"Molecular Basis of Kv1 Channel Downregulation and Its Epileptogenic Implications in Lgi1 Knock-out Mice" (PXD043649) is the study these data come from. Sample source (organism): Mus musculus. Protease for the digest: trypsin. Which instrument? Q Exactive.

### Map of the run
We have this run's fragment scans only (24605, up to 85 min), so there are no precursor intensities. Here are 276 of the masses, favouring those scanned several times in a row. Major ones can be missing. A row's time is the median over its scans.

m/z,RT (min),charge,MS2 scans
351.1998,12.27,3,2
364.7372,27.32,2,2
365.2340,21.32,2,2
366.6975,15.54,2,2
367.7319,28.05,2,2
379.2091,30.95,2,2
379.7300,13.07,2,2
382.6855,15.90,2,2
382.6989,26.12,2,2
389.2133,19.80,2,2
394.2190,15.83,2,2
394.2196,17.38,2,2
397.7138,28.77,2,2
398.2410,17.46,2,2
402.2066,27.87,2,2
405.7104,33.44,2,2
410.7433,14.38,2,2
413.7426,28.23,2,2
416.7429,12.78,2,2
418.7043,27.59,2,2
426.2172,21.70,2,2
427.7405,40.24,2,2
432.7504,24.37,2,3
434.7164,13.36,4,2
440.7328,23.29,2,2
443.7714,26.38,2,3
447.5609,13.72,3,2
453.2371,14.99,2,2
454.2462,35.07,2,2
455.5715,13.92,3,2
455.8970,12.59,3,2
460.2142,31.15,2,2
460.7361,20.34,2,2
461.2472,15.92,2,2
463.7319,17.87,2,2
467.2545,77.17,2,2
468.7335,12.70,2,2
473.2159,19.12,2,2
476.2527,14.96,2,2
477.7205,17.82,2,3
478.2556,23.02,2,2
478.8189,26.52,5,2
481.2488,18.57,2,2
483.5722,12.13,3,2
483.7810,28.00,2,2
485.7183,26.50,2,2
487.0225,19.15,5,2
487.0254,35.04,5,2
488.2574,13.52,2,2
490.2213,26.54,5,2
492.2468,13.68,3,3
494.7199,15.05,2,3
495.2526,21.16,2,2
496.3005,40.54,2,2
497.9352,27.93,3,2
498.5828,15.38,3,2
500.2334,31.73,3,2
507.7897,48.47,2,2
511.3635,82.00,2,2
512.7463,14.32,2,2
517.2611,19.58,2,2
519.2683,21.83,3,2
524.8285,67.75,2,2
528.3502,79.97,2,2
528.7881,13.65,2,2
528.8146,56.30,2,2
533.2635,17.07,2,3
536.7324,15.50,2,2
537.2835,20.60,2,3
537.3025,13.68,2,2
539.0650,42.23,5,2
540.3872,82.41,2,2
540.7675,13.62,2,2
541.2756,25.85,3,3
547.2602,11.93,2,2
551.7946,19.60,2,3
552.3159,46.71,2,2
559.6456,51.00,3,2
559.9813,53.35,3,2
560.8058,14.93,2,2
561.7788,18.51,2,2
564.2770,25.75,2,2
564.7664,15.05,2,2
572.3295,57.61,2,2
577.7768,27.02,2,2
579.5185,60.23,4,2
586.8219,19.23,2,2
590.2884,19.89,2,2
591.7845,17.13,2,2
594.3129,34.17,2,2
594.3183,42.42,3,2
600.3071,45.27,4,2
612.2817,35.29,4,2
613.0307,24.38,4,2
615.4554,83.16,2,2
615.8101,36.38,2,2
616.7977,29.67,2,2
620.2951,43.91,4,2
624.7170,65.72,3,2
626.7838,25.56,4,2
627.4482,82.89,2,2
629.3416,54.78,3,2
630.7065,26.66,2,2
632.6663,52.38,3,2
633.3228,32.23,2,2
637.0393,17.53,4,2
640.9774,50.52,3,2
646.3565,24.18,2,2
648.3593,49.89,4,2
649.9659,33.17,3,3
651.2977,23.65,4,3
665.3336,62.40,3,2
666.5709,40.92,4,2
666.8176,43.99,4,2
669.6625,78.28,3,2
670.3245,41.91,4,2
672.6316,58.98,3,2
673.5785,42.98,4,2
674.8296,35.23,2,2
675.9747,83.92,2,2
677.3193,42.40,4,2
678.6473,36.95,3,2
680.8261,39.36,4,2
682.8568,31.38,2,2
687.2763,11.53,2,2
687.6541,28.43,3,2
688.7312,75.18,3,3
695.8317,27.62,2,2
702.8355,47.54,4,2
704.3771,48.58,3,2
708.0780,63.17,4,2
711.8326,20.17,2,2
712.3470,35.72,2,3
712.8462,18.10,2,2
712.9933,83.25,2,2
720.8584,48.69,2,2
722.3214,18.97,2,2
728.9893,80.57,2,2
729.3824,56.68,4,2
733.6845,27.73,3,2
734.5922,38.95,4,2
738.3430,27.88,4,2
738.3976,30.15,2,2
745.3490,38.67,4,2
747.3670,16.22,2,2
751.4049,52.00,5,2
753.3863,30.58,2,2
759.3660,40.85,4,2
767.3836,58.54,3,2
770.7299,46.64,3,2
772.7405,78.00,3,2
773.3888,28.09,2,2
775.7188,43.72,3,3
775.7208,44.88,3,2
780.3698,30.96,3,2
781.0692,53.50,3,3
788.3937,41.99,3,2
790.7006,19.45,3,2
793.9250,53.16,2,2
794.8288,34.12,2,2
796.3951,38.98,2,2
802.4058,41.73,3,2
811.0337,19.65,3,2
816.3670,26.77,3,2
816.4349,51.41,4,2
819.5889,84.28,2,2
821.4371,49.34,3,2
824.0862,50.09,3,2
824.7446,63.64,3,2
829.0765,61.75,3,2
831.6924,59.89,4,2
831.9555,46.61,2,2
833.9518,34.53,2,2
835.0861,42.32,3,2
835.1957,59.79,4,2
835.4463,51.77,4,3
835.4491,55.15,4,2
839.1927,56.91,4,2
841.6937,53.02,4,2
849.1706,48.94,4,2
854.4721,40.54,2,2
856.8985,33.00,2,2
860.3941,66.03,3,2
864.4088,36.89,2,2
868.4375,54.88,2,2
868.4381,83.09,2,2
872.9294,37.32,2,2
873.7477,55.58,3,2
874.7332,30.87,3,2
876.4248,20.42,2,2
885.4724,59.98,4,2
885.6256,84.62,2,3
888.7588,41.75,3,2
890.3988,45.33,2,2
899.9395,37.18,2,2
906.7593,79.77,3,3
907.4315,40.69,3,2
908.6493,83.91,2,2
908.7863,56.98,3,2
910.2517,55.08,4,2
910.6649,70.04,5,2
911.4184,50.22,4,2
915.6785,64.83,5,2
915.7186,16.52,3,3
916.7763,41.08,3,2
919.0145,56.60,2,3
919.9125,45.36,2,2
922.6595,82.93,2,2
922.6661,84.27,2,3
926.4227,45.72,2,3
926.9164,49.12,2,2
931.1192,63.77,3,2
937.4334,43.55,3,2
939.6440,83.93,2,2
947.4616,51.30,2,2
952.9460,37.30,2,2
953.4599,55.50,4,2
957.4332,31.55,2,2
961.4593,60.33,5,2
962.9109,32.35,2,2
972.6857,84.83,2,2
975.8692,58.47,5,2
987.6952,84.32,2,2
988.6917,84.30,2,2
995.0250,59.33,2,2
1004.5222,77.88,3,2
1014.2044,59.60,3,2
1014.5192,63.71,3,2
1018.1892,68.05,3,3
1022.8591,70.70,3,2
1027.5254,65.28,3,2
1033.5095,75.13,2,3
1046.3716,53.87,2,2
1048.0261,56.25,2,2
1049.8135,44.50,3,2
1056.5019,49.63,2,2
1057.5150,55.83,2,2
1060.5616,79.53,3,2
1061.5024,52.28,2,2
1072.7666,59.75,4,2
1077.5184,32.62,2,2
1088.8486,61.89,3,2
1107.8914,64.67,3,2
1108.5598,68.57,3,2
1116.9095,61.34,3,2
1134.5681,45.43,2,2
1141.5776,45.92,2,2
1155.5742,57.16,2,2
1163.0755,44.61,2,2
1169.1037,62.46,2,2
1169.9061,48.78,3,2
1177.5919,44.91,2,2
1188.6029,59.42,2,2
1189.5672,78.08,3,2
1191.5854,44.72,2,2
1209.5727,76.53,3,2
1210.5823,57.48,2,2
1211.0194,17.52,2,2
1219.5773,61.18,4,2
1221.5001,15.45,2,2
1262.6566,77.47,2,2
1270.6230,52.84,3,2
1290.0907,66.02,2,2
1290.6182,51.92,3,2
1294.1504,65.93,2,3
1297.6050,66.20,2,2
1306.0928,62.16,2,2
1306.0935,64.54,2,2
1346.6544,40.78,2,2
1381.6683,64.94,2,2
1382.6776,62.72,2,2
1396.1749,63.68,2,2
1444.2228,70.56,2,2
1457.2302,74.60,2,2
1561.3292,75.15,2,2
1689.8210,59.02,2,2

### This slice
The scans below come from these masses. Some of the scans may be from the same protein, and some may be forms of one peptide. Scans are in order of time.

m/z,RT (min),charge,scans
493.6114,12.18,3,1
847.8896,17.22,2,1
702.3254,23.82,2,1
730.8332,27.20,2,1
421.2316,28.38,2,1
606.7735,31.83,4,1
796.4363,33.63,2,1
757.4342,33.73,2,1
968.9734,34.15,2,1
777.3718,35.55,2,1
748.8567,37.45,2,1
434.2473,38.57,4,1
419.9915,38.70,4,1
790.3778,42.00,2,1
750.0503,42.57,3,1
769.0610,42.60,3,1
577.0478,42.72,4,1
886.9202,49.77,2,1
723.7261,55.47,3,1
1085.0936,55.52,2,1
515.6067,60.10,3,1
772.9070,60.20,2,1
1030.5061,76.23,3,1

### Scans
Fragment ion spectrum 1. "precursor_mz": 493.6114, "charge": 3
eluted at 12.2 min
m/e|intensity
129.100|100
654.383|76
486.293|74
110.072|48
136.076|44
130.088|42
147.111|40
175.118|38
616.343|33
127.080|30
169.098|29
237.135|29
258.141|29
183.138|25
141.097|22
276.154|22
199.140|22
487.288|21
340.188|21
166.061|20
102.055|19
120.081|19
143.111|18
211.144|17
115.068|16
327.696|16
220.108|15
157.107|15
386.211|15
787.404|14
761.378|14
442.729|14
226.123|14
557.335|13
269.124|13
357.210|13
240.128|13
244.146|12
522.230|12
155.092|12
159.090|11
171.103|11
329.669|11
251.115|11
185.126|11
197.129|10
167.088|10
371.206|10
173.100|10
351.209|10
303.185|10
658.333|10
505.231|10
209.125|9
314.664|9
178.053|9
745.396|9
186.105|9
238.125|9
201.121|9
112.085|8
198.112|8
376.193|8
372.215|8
Explained peaks: 175.118 y1, 616.343 y6, 115.068 y2-17^2, 157.107 y1-18, 787.404 y8, 442.729 y9^2, 197.129 b2
Proposed peptide: VPAPKTPGNPVSSAR at M+1
Match probability: 65%
From: CLIP-associating protein 2 (Clasp2, Q8BRT1), if the peptide is right

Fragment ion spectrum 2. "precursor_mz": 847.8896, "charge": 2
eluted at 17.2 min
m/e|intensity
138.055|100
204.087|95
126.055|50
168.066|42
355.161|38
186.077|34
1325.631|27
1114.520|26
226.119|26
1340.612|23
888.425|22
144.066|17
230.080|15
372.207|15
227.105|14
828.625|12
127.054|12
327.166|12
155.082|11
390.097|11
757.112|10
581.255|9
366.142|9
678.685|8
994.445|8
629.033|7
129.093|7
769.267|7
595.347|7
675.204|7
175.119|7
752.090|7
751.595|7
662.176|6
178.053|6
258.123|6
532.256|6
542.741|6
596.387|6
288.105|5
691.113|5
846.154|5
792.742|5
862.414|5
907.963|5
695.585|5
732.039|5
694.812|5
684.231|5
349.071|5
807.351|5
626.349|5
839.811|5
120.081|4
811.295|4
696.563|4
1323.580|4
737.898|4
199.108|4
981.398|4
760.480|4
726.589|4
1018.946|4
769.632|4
Explained peaks: 355.161 b4, 1114.520 y10, 226.119 b3, 1340.612 y12, 888.425 y8, 327.166 a4, 155.082 b2, 581.255 b6, 532.256 y4, 807.351 b8, 1323.580 y12-17
Proposed peptide: PGAEPEPEPSTAC[Carbamidomethyl]PQK
Match probability: 80%
From: Leucine-rich repeat and transmembrane domain-containing protein 2 (Lrtm2, Q8BGX3), if the peptide is right

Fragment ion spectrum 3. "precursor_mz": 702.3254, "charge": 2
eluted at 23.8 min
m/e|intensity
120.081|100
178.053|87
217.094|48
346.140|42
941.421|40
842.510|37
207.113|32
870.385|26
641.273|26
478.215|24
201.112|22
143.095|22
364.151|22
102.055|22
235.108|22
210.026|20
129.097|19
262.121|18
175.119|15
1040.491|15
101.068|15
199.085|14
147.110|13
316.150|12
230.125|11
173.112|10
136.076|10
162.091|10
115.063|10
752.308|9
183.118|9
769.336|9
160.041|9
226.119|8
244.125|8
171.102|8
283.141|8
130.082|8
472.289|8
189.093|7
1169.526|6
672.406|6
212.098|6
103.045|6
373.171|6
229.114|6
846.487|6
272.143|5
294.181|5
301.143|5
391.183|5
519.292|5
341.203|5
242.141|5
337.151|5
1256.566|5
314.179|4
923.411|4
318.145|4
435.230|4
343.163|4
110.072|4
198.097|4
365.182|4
Explained peaks: 120.081 imm(F), 217.094 b2-18, 346.140 b3-18, 941.421 y8, 207.113 a2, 870.385 y7, 641.273 y5, 478.215 y4, 364.151 b3, 102.055 imm(E), 235.108 b2, 1040.491 y9, 147.110 y1, 316.150 int SEV, 136.076 imm(Y), 752.308 y6-17, 769.336 y6, 1169.526 y10, 373.171 y3-18, 391.183 y3, 1256.566 y11, 923.411 y8-18
Proposed peptide: FSEVATQYSEDK
Match probability: 99%
From: Peptidyl-prolyl cis-trans isomerase NIMA-interacting 4 (Pin4, Q9CWW6)

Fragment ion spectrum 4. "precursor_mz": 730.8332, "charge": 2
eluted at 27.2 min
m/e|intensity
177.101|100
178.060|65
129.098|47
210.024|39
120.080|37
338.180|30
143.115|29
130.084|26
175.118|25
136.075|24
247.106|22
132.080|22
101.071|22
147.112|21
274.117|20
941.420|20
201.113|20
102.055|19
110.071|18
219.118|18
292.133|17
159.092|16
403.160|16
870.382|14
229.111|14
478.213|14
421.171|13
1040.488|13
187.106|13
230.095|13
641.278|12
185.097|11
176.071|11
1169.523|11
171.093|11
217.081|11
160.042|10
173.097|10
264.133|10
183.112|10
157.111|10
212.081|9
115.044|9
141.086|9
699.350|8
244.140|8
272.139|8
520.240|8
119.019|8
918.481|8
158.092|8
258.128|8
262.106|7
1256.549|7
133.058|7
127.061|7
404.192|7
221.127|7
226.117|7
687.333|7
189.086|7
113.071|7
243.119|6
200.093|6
Relative to scan 3, the neutral mass is about 57.02 Da heavier. Shared peaks include scan 3's y1, y4, y5, y7, y8, y9, y10 and y11. Shifted by that mass: scan 3's b3 to 421.171.
Explained peaks: 177.101 a1, 120.080 imm(F), 130.084 y1-17, 136.075 imm(Y), 101.071 imm(Q), 147.112 y1, 274.117 b2-18, 941.420 y8, 102.055 imm(E), 292.133 b2, 403.160 b3-18, 870.382 y7, 478.213 y4, 421.171 b3, 1040.488 y9, 641.278 y5, 1169.523 y10, 264.133 a2, 520.240 b4, 1256.549 y11
Proposed peptide: [Carbamidomethyl]-FSEVATQYSEDK
Match probability: 85%
From: Peptidyl-prolyl cis-trans isomerase NIMA-interacting 4 (Pin4, Q9CWW6)

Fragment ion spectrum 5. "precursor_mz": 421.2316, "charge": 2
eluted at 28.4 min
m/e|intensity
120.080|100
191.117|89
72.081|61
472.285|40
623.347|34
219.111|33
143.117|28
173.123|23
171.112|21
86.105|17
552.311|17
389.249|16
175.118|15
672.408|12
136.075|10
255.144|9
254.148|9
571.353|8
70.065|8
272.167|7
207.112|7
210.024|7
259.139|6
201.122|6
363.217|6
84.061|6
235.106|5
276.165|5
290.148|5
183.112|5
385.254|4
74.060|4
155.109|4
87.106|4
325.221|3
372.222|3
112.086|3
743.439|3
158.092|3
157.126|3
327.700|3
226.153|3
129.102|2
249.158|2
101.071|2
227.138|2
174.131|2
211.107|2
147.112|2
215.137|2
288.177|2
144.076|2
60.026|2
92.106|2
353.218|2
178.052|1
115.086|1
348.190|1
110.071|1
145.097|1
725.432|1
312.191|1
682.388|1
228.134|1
Explained peaks: 120.080 imm(F), 191.117 a2, 623.347 y5, 219.111 b2, 552.311 y4, 389.249 y3, 175.118 y1, 136.075 imm(Y), 207.112 int AY-28, 259.139 y2-17, 235.106 int AY, 276.165 y2, 290.148 b3, 74.060 imm(T), 372.222 y3-17, 112.086 imm(R-17), 158.092 y1-17, 215.137 int LT, 348.190 int AYL
Proposed peptide: AFAYLTR
Match probability: 99%
From: EPM2A-interacting protein 1 (Epm2aip1, Q8VEH5)

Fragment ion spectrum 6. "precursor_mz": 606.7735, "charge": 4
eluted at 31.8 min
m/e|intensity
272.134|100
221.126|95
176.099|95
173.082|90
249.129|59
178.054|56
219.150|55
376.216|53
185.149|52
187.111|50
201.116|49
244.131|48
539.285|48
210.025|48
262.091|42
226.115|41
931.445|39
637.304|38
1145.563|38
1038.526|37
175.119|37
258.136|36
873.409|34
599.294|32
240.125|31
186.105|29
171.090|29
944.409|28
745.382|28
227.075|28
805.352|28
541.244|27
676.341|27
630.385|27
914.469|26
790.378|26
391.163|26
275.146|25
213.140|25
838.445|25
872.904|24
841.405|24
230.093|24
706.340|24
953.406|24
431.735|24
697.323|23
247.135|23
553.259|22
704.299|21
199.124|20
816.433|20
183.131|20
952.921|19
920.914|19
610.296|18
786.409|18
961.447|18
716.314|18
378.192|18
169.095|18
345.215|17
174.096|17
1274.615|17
Explained peaks: 376.216 y3, 244.131 a3, 539.285 y4, 226.115 y5^3, 1145.563 y9, 873.409 y14^2 isotope, 944.409 y15-17^2, 676.341 y5, 790.378 y6, 872.904 y14^2, 706.340 y11^2, 697.323 y11-18^2, 553.259 y13^3, 952.921 y15^2, 920.914 y15-64^2, 1274.615 y10
Proposed peptide: GDVFTC[Carbamidomethyl]SVM[Oxidation]HEAFHNHYTQK
Match probability: 75%

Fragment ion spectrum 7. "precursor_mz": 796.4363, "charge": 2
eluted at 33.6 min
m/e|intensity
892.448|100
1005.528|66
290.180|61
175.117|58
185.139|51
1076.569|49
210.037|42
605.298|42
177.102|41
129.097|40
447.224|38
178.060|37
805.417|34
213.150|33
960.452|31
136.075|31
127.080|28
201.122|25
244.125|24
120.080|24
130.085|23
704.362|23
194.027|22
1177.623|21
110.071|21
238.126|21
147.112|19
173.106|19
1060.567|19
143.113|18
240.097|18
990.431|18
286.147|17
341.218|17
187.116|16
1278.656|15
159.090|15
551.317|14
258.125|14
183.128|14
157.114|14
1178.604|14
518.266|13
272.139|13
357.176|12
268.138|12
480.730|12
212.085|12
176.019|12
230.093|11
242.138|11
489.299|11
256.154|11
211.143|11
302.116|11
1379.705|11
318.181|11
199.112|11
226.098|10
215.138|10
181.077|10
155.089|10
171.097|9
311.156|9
Explained peaks: 892.448 y9, 1005.528 y10, 175.117 y1, 1076.569 y11, 605.298 y6, 805.417 y8, 704.362 y7, 1177.623 y12, 286.147 y2-17, 1278.656 y13, 518.266 y5, 1379.705 y14
Proposed peptide: VLTTTALSTVSSGAQR
Match probability: 99%
From: CLIP-associating protein 2 (Clasp2, Q8BRT1)

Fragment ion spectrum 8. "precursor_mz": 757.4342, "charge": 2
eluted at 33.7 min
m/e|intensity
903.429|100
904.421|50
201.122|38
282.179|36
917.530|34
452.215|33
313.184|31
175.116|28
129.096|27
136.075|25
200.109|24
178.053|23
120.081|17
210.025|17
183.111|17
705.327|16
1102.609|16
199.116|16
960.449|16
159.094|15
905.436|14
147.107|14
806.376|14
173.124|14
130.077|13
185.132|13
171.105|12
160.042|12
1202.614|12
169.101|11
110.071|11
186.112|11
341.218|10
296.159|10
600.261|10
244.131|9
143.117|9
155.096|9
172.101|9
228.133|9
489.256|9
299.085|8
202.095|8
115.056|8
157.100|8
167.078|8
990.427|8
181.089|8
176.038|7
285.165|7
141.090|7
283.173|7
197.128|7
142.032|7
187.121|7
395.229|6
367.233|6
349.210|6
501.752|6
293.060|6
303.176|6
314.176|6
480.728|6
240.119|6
Explained peaks: 917.530 y9, 313.184 b3, 1102.609 y11, 296.159 b3-17, 395.229 b4-17, 349.210 y3
Proposed peptide: QALVGQPASLTVTTK
Match probability: 90%
From: Tripartite motif-containing protein 3 (Trim3, Q9R1R2)

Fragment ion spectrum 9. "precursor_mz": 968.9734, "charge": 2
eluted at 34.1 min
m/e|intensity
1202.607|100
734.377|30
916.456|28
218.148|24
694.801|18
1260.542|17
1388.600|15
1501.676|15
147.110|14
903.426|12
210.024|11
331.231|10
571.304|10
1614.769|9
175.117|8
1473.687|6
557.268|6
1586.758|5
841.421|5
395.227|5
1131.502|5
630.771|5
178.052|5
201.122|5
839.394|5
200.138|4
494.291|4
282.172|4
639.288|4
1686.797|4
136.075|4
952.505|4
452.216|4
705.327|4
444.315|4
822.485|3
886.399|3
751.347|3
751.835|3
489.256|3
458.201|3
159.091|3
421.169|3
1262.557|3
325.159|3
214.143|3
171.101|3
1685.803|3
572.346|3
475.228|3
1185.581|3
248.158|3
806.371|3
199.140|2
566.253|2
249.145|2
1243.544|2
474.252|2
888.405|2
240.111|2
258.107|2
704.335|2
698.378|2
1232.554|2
Explained peaks: 903.426 y14-17^2, 175.117 y1, 1473.687 y11-18, 201.122 b2, 839.394 b7, 136.075 imm(Y)
Proposed peptide: ISPFEHQTYC[Carbamidomethyl]QRTLR at M+1
Match probability: 35%
Competing matches: ISPFEHQTYC[Carbamidomethyl]Q[Deamidated]RTLR 10%
The 1 Da shift has two readings: isotope or deamidation.
From: Mitogen-activated protein kinase 1 (Mapk1, P63085) (or a close relative), if the peptide is right

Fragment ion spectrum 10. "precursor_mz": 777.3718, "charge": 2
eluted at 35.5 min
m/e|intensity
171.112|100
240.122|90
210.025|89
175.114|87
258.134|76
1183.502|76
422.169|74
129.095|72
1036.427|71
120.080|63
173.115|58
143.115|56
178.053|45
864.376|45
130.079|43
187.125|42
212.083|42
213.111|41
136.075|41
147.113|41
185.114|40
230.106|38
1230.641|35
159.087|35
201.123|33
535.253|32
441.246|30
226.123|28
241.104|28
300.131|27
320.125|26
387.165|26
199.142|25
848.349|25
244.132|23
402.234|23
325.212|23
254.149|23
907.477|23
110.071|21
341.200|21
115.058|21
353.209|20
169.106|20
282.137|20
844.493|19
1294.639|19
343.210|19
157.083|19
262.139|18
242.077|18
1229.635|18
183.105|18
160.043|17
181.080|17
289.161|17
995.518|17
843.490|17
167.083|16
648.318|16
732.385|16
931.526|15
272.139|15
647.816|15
Explained peaks: 171.112 b2, 1183.502 y9, 422.169 y3, 1036.427 y8, 120.080 imm(F), 143.115 a2, 864.376 y7, 147.113 y1, 535.253 y4, 244.132 y2-18, 262.139 y2
Proposed peptide: VASLFD[Carbamidomethyl]SNQIC[Carbamidomethyl]DK
Match probability: 90%
From: EPM2A-interacting protein 1 (Epm2aip1, Q8VEH5)

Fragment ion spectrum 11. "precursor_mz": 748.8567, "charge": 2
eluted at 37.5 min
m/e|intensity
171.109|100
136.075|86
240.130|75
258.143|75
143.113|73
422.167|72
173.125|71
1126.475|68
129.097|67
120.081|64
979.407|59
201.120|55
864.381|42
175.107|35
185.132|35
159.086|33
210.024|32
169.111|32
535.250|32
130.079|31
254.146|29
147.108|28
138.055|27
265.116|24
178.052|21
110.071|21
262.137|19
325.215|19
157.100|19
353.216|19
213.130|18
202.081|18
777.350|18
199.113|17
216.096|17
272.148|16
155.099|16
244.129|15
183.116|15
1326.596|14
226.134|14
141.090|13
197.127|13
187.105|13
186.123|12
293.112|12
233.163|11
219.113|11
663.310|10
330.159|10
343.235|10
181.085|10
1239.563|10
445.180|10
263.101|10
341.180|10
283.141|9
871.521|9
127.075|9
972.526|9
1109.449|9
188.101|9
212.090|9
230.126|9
Compared with scan 10, the neutral mass is about 57.03 Da lighter. Shared peaks include scan 10's b2, y2, y3, y4 and y7. Shifted by that mass: scan 10's y8 to 979.407, y9 to 1126.475.
Explained peaks: 171.109 b2, 240.130 b3-18, 258.143 b3, 422.167 y3, 1126.475 y9, 120.081 imm(F), 979.407 y8, 864.381 y7, 535.250 y4, 262.137 y2, 353.216 b4-18, 777.350 y6, 244.129 y2-18, 1326.596 y11, 663.310 y5, 1239.563 y10, 1109.449 y9-17
Proposed peptide: VASLFDSNQIC[Carbamidomethyl]DK
Match probability: 99%
From: EPM2A-interacting protein 1 (Epm2aip1, Q8VEH5)

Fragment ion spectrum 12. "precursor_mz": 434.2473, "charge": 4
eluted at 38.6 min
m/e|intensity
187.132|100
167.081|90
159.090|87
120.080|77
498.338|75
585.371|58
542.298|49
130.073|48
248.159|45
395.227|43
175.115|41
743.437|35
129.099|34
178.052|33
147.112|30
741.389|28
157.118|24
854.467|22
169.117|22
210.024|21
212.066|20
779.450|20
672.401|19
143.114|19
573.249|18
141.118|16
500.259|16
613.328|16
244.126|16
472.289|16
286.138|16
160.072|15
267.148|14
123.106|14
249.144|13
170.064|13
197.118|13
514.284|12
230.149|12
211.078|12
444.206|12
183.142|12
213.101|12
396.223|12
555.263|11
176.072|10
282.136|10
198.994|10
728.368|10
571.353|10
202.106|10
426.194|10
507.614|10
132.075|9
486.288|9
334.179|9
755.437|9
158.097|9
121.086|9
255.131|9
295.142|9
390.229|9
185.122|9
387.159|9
Explained peaks: 498.338 y4, 585.371 y5, 779.450 y6, 390.229 y6^2
Proposed peptide: TLDRDLLQH[Carbamidomethyl]SPLLR
Match probability: 35%
From: Leucine-rich repeat and transmembrane domain-containing protein 2 (Lrtm2, Q8BGX3), if the peptide is right

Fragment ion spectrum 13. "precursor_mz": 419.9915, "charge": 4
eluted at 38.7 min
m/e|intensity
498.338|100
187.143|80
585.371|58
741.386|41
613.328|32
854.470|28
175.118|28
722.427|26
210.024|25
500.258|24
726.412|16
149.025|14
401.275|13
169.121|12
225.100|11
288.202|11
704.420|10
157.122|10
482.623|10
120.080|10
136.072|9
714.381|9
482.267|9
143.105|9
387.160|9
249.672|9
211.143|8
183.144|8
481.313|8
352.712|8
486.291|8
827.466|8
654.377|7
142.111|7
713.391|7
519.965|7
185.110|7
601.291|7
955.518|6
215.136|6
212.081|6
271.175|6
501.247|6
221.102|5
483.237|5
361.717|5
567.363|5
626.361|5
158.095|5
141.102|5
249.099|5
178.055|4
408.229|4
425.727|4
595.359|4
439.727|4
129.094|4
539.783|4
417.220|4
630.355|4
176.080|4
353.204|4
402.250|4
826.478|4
Explained peaks: 498.338 y4, 187.143 a2, 585.371 y5, 175.118 y1, 722.427 y6, 288.202 y2, 704.420 y6-18, 714.381 b6, 387.160 int DRD, 249.672 y4^2, 211.143 int PL, 481.313 y4-17, 352.712 y6-18^2, 827.466 b7, 601.291 b5, 955.518 b8, 215.136 b2, 271.175 y2-17, 361.717 y6^2, 567.363 y5-18, 353.204 y6-17^2
Proposed peptide: TLDRDLLQHSPLLR
Match probability: 99%
From: Leucine-rich repeat and transmembrane domain-containing protein 2 (Lrtm2, Q8BGX3)

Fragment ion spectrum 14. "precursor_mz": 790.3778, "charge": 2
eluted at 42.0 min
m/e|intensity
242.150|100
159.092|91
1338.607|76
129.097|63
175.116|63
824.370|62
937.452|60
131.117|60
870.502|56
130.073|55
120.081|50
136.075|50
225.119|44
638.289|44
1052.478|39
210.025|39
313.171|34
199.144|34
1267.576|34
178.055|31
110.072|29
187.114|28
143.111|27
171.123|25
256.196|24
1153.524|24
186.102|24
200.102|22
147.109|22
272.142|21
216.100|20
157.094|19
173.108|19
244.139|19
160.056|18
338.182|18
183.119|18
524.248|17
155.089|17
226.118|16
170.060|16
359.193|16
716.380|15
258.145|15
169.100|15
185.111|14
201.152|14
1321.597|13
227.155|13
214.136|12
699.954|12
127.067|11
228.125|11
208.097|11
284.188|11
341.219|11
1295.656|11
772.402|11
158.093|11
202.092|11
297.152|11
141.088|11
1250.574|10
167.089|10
Explained peaks: 242.150 b2, 159.092 imm(W), 1338.607 y10, 175.116 y1, 824.370 y5, 937.452 y6, 136.075 imm(Y), 225.119 b2-17, 638.289 y4, 1052.478 y7, 1267.576 y9, 1153.524 y8, 200.102 int QA, 216.100 int NT, 338.182 y2, 524.248 y3, 1321.597 y10-17, 158.093 y1-17
Proposed peptide: LQANTDLWNE[Carbamidomethyl]YR
Match probability: 90%
From: EPM2A-interacting protein 1 (Epm2aip1, Q8VEH5)

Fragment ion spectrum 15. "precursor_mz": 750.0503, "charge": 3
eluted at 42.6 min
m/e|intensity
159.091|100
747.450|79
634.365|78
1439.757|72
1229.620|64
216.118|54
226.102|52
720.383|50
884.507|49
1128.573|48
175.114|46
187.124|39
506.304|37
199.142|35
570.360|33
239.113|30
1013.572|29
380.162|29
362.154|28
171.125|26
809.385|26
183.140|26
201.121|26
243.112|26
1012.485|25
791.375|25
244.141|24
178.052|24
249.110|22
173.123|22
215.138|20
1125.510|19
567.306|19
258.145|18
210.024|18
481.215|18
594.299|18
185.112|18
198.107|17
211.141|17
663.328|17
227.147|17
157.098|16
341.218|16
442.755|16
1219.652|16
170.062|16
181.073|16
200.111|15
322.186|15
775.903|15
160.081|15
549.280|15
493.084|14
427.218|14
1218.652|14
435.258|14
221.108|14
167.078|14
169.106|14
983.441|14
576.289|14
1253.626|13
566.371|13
Explained peaks: 747.450 y6, 634.365 y5, 1439.757 y12, 1229.620 y10, 720.383 y12^2, 884.507 y7, 1128.573 y9, 506.304 y4, 239.113 int HT, 380.162 b3, 362.154 b3-18, 809.385 b7, 201.121 int LS, 243.112 b2, 791.375 b7-18, 215.138 int TL, 481.215 b4, 594.299 b5, 211.141 int PL, 663.328 b6-18, 442.755 y7^2, 322.186 y2, 775.903 y13-17^2, 427.218 int PLTD, 576.289 b5-18
Proposed peptide: NQHTLSQPLTDEHLQALFR
Match probability: 99%
From: EPM2A-interacting protein 1 (Epm2aip1, Q8VEH5)

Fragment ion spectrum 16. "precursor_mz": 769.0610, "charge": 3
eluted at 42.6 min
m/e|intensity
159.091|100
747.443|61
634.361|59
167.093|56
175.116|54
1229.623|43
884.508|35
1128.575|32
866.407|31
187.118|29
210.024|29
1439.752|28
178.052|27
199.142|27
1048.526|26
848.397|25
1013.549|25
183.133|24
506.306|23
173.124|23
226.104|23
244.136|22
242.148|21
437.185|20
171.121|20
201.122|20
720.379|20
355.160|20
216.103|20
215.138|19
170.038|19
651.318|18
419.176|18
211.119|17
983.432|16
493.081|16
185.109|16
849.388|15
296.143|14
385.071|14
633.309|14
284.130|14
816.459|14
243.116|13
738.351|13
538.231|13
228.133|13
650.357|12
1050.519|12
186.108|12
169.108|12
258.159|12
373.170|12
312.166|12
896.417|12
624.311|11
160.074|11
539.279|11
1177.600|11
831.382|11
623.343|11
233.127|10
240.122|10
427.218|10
Against scan 15, this peptide measures about 57.03 Da heavier. Shared peaks include that scan's y4, y5, y6, y7, y9, y10, y12 and y12^2. Shifted by that mass: that scan's b3 to 437.185, b5 to 651.318, b7 to 866.407.
Explained peaks: 747.443 y6, 634.361 y5, 175.116 y1, 1229.623 y10, 884.508 y7, 1128.575 y9, 866.407 b7, 1439.752 y12, 848.397 b7-18, 1013.549 y8, 506.306 y4, 437.185 b3, 720.379 y12^2, 651.318 b5, 419.176 b3-18, 849.388 b7-17, 633.309 b5-18, 738.351 b6, 538.231 b4, 1177.600 b10, 427.218 int PLTD
Proposed peptide: [Carbamidomethyl]-NQHTLSQPLTDEHLQALFR
Match probability: 55%
Competing matches: NQH[Carbamidomethyl]TLSQPLTDEHLQALFR 20%
These differ only in where the modification sits.
From: EPM2A-interacting protein 1 (Epm2aip1, Q8VEH5), if the peptide is right

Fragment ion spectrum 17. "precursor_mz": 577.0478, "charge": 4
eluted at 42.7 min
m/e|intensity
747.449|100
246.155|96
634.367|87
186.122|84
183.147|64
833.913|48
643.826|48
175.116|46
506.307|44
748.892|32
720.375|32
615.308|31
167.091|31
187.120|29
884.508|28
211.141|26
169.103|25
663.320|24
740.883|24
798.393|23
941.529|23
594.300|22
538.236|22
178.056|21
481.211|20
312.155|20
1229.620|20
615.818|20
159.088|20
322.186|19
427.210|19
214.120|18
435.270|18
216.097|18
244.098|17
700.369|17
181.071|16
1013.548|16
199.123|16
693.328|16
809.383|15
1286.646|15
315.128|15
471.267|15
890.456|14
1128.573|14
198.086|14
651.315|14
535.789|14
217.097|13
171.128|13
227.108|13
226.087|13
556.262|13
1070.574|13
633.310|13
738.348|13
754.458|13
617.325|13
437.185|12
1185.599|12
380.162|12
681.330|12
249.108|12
Relative to scan 15, this peptide measures about 57.03 Da heavier. The peaks in common include scan 15's b3, b4, b5, b7, y2, y4, y5 and y6. Moved by the same mass, divided by the ion's charge: scan 15's y7 to 941.529, y7^2 to 471.267, y9 to 1185.599, y10 to 1286.646, y12^2 to 748.892.
Explained peaks: 747.449 y6, 634.367 y5, 643.826 y10^2, 175.116 y1, 506.307 y4, 748.892 y12^2, 663.320 b6-18, 941.529 y7, 594.300 b5, 481.211 b4, 322.186 y2, 435.270 y3, 700.369 y11^2, 809.383 b7, 1286.646 y10, 471.267 y7^2, 535.789 y8^2, 556.262 int PLTDE, 1070.574 y8, 1185.599 y9, 380.162 b3, 681.330 b6
Proposed peptide: NQHTLSQPLTDEH[Carbamidomethyl]LQALFR
Match probability: 65%
Competing matches: NQHTLSQPLTDE[Carbamidomethyl]HLQALFR 5%
These differ only in where the modification sits.
From: EPM2A-interacting protein 1 (Epm2aip1, Q8VEH5), if the peptide is right

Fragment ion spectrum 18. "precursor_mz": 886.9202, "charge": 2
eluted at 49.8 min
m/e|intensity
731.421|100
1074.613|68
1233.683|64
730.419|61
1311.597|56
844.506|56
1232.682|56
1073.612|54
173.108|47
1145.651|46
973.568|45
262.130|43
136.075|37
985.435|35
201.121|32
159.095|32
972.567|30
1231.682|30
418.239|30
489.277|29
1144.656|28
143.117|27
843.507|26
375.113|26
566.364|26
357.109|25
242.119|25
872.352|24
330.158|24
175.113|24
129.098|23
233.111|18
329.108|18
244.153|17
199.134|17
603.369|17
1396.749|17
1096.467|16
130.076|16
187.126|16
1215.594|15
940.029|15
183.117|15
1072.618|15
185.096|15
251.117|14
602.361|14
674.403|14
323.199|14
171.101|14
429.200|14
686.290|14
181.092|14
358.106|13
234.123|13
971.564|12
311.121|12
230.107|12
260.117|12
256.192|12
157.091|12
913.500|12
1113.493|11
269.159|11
Explained peaks: 1311.597 y10, 985.435 y7, 201.121 b2, 872.352 y6, 1096.467 y8-17, 686.290 y5, 1113.493 y8, 269.159 y2
Proposed peptide: LSFNPTQLE[Carbamidomethyl]EQC[Carbamidomethyl]HI
Match probability: 40%
From: Beta-lactoglobulin (LGB, P02754, Bos taurus), a common contaminant, if the peptide is right

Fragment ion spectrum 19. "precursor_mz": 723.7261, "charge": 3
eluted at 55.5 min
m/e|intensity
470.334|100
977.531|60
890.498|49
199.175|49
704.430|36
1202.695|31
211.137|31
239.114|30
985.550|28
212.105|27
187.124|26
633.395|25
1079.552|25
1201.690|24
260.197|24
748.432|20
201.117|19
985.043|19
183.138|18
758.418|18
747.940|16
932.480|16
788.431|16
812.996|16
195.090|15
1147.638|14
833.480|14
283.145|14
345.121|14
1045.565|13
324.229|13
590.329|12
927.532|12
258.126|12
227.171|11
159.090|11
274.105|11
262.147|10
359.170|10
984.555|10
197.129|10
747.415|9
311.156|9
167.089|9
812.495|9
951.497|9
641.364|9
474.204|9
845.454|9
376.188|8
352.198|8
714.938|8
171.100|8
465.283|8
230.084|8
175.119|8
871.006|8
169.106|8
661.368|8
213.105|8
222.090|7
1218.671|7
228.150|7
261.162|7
Explained peaks: 470.334 y4, 977.531 y9, 890.498 y8, 704.430 y6, 633.395 y5, 1079.552 b10, 260.197 y2, 788.431 b7, 1147.638 y11, 833.480 y7, 324.229 int PII, 274.105 int SGE, 951.497 b8, 641.364 b6, 1218.671 y12
Proposed peptide: VKDLGQFYAGLSGEAYPIIK
Match probability: 99%
From: EPM2A-interacting protein 1 (Epm2aip1, Q8VEH5)

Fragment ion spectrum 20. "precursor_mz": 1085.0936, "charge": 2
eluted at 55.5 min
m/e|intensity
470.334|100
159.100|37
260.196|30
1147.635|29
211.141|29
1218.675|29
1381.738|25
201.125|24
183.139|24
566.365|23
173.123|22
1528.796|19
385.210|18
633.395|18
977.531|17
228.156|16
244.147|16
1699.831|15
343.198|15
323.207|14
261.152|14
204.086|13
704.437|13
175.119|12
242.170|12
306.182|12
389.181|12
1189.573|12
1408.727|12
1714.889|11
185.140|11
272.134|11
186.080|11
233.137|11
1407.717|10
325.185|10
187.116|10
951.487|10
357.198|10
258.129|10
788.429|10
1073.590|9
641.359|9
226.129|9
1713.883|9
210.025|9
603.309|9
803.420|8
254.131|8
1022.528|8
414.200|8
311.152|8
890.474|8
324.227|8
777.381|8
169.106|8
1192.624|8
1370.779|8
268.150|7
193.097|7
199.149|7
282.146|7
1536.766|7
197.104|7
The same neutral mass as scan 19, at another charge and at about the same time. The peaks in common include that scan's b8, y2, y4, y5, y6, y9, y11 and y12.
Explained peaks: 470.334 y4, 260.196 y2, 1147.635 y11, 211.141 b2-17, 1218.675 y12, 1381.738 y13, 1528.796 y14, 633.395 y5, 977.531 y9, 1699.831 b16, 343.198 b3, 704.437 y6, 1714.889 y16 isotope, 325.185 b3-18, 951.487 b8, 788.429 b7, 1073.590 y10-17, 641.359 b6, 1713.883 y16, 1022.528 b9, 414.200 int DLGQ, 324.227 int PII, 1192.624 b11, 1536.766 b15
Proposed peptide: VKDLGQFYAGLSGEAYPIIK
Match probability: 99%
From: EPM2A-interacting protein 1 (Epm2aip1, Q8VEH5)

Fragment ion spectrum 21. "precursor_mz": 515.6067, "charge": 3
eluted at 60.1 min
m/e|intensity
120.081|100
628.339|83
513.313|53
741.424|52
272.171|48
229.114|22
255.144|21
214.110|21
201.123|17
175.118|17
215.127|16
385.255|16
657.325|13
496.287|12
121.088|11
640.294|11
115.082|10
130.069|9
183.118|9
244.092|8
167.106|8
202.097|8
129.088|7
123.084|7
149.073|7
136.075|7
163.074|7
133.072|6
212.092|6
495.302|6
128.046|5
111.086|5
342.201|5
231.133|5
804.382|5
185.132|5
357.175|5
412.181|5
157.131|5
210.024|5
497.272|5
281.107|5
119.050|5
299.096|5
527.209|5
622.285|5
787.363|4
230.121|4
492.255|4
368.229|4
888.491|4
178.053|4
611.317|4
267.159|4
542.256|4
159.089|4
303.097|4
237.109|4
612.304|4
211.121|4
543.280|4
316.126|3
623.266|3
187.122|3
Explained peaks: 120.081 imm(F), 628.339 y5, 513.313 y4, 741.424 y6, 272.171 y2, 255.144 y2-17, 201.123 a2, 175.118 y1, 385.255 y3, 496.287 y4-17, 640.294 b6-17, 244.092 int DQ, 495.302 y4-18, 342.201 b3, 804.382 b7, 357.175 int LDQ, 787.363 b7-17, 368.229 y3-17, 888.491 y7, 611.317 y5-17, 543.280 b5, 316.126 int SNN
Proposed peptide: LDLSNNFLDQLPR
Match probability: 99%
From: Leucine-rich repeat and transmembrane domain-containing protein 2 (Lrtm2, Q8BGX3)

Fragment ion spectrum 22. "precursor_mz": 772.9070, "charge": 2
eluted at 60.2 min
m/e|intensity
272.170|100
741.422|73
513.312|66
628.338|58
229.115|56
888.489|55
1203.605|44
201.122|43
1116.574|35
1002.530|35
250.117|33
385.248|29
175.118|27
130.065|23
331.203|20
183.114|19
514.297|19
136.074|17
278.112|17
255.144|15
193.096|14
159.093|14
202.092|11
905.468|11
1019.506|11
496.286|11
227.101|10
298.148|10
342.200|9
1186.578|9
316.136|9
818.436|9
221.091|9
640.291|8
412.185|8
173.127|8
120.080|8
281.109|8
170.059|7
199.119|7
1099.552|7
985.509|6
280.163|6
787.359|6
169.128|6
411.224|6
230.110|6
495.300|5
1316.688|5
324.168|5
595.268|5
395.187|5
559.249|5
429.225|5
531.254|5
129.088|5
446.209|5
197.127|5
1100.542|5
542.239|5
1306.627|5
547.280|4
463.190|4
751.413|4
The same neutral mass as scan 21, in a different charge state and at about the same time. The peaks in common include that scan's b3, y1, y2, y4, y5, y6 and y7.
Explained peaks: 272.170 y2, 741.422 y6, 513.312 y4, 628.338 y5, 229.115 b2, 888.489 y7, 1203.605 y10, 201.122 a2, 1116.574 y9, 1002.530 y8, 175.118 y1, 255.144 y2-17, 496.286 y4-17, 342.200 b3, 1186.578 y10-17, 640.291 b6-17, 120.080 imm(F), 1099.552 y9-17, 985.509 y8-17, 787.359 b7-17, 411.224 b4-18, 495.300 y4-18, 1316.688 y11, 463.190 int SNNF
Proposed peptide: LDLSNNFLDQLPR
Match probability: 99%
From: Leucine-rich repeat and transmembrane domain-containing protein 2 (Lrtm2, Q8BGX3)

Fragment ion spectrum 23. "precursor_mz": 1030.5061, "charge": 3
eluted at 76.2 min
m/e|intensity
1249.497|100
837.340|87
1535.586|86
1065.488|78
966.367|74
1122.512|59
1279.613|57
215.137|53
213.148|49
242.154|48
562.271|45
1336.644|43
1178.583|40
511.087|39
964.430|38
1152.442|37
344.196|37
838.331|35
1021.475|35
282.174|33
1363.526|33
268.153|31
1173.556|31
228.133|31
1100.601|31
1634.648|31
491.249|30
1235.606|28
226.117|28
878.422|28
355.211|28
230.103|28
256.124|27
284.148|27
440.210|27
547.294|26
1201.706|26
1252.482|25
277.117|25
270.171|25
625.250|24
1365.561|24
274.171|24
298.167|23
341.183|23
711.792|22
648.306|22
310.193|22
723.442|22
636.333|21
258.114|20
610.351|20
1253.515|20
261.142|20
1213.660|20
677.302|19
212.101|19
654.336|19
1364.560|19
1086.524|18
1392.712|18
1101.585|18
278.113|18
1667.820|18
Explained peaks: 1249.497 y9, 837.340 y6, 1535.586 y12, 966.367 y7, 215.137 b2, 562.271 y4, 1152.442 y8, 344.196 b3-18, 1363.526 y10, 1100.601 b10, 1634.648 y13, 491.249 b4, 625.250 y9^2, 610.351 int PLASLQ, 1213.660 b11, 677.302 y5
Proposed peptide: LTFEPLASLQLLQVGDNPWEC[Carbamidomethyl]DC[Carbamidomethyl]NLR at M+1
Match probability: 95%
From: Leucine-rich repeat and transmembrane domain-containing protein 2 (Lrtm2, Q8BGX3)

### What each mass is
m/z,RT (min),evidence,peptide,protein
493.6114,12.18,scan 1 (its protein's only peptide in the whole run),VPAPKTPGNPVSSAR at M+1 (uncertain),"Clasp2, if the peptide is right (rests on one peptide)"
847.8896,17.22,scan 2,PGAEPEPEPSTAC[Carbamidomethyl]PQK (uncertain),"Lrtm2, if the peptide is right"
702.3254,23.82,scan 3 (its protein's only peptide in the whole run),FSEVATQYSEDK,Pin4 (rests on one peptide)
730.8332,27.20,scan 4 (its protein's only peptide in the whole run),[Carbamidomethyl]-FSEVATQYSEDK,Pin4 (rests on one peptide)
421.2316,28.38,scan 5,AFAYLTR,Epm2aip1
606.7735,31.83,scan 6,GDVFTC[Carbamidomethyl]SVM[Oxidation]HEAFHNHYTQK (uncertain),-
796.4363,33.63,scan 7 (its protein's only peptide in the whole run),VLTTTALSTVSSGAQR,Clasp2 (rests on one peptide)
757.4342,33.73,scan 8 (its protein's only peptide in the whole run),QALVGQPASLTVTTK,Trim3 (rests on one peptide)
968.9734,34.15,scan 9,ISPFEHQTYC[Carbamidomethyl]QRTLR at M+1 (only a guess),"Mapk1 (or a close relative), if the peptide is right"
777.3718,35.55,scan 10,VASLFD[Carbamidomethyl]SNQIC[Carbamidomethyl]DK,Epm2aip1
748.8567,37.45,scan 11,VASLFDSNQIC[Carbamidomethyl]DK,Epm2aip1
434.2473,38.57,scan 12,TLDRDLLQH[Carbamidomethyl]SPLLR (only a guess),"Lrtm2, if the peptide is right"
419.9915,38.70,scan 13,TLDRDLLQHSPLLR,Lrtm2
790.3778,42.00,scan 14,LQANTDLWNE[Carbamidomethyl]YR,Epm2aip1
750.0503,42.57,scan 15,NQHTLSQPLTDEHLQALFR,Epm2aip1
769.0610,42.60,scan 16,[Carbamidomethyl]-NQHTLSQPLTDEHLQALFR (uncertain),"Epm2aip1, if the peptide is right"
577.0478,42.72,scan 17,NQHTLSQPLTDEH[Carbamidomethyl]LQALFR (uncertain),"Epm2aip1, if the peptide is right"
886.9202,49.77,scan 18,LSFNPTQLE[Carbamidomethyl]EQC[Carbamidomethyl]HI (only a guess),"LGB of Bos taurus, a contaminant, if the peptide is right"
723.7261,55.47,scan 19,VKDLGQFYAGLSGEAYPIIK,Epm2aip1
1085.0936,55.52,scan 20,VKDLGQFYAGLSGEAYPIIK,Epm2aip1
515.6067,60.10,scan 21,LDLSNNFLDQLPR,Lrtm2
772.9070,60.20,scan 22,LDLSNNFLDQLPR,Lrtm2
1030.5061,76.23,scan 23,LTFEPLASLQLLQVGDNPWEC[Carbamidomethyl]DC[Carbamidomethyl]NLR at M+1,Lrtm2

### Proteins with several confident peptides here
- Scans 5, 10, 11, 14, 15, 19 and 20: 5 peptides of EPM2A-interacting protein 1 (Epm2aip1, Q8VEH5). These scans cover residues 511-542 and 548-586 of its 606 residues. Scans 16 and 17 may belong here too.
- Scans 13, 21, 22 and 23: 3 peptides of Leucine-rich repeat and transmembrane domain-containing protein 2 (Lrtm2, Q8BGX3). These scans cover residues 97-109, 130-143 and 182-207 of its 370 residues. Scans 2 and 12 may belong here too.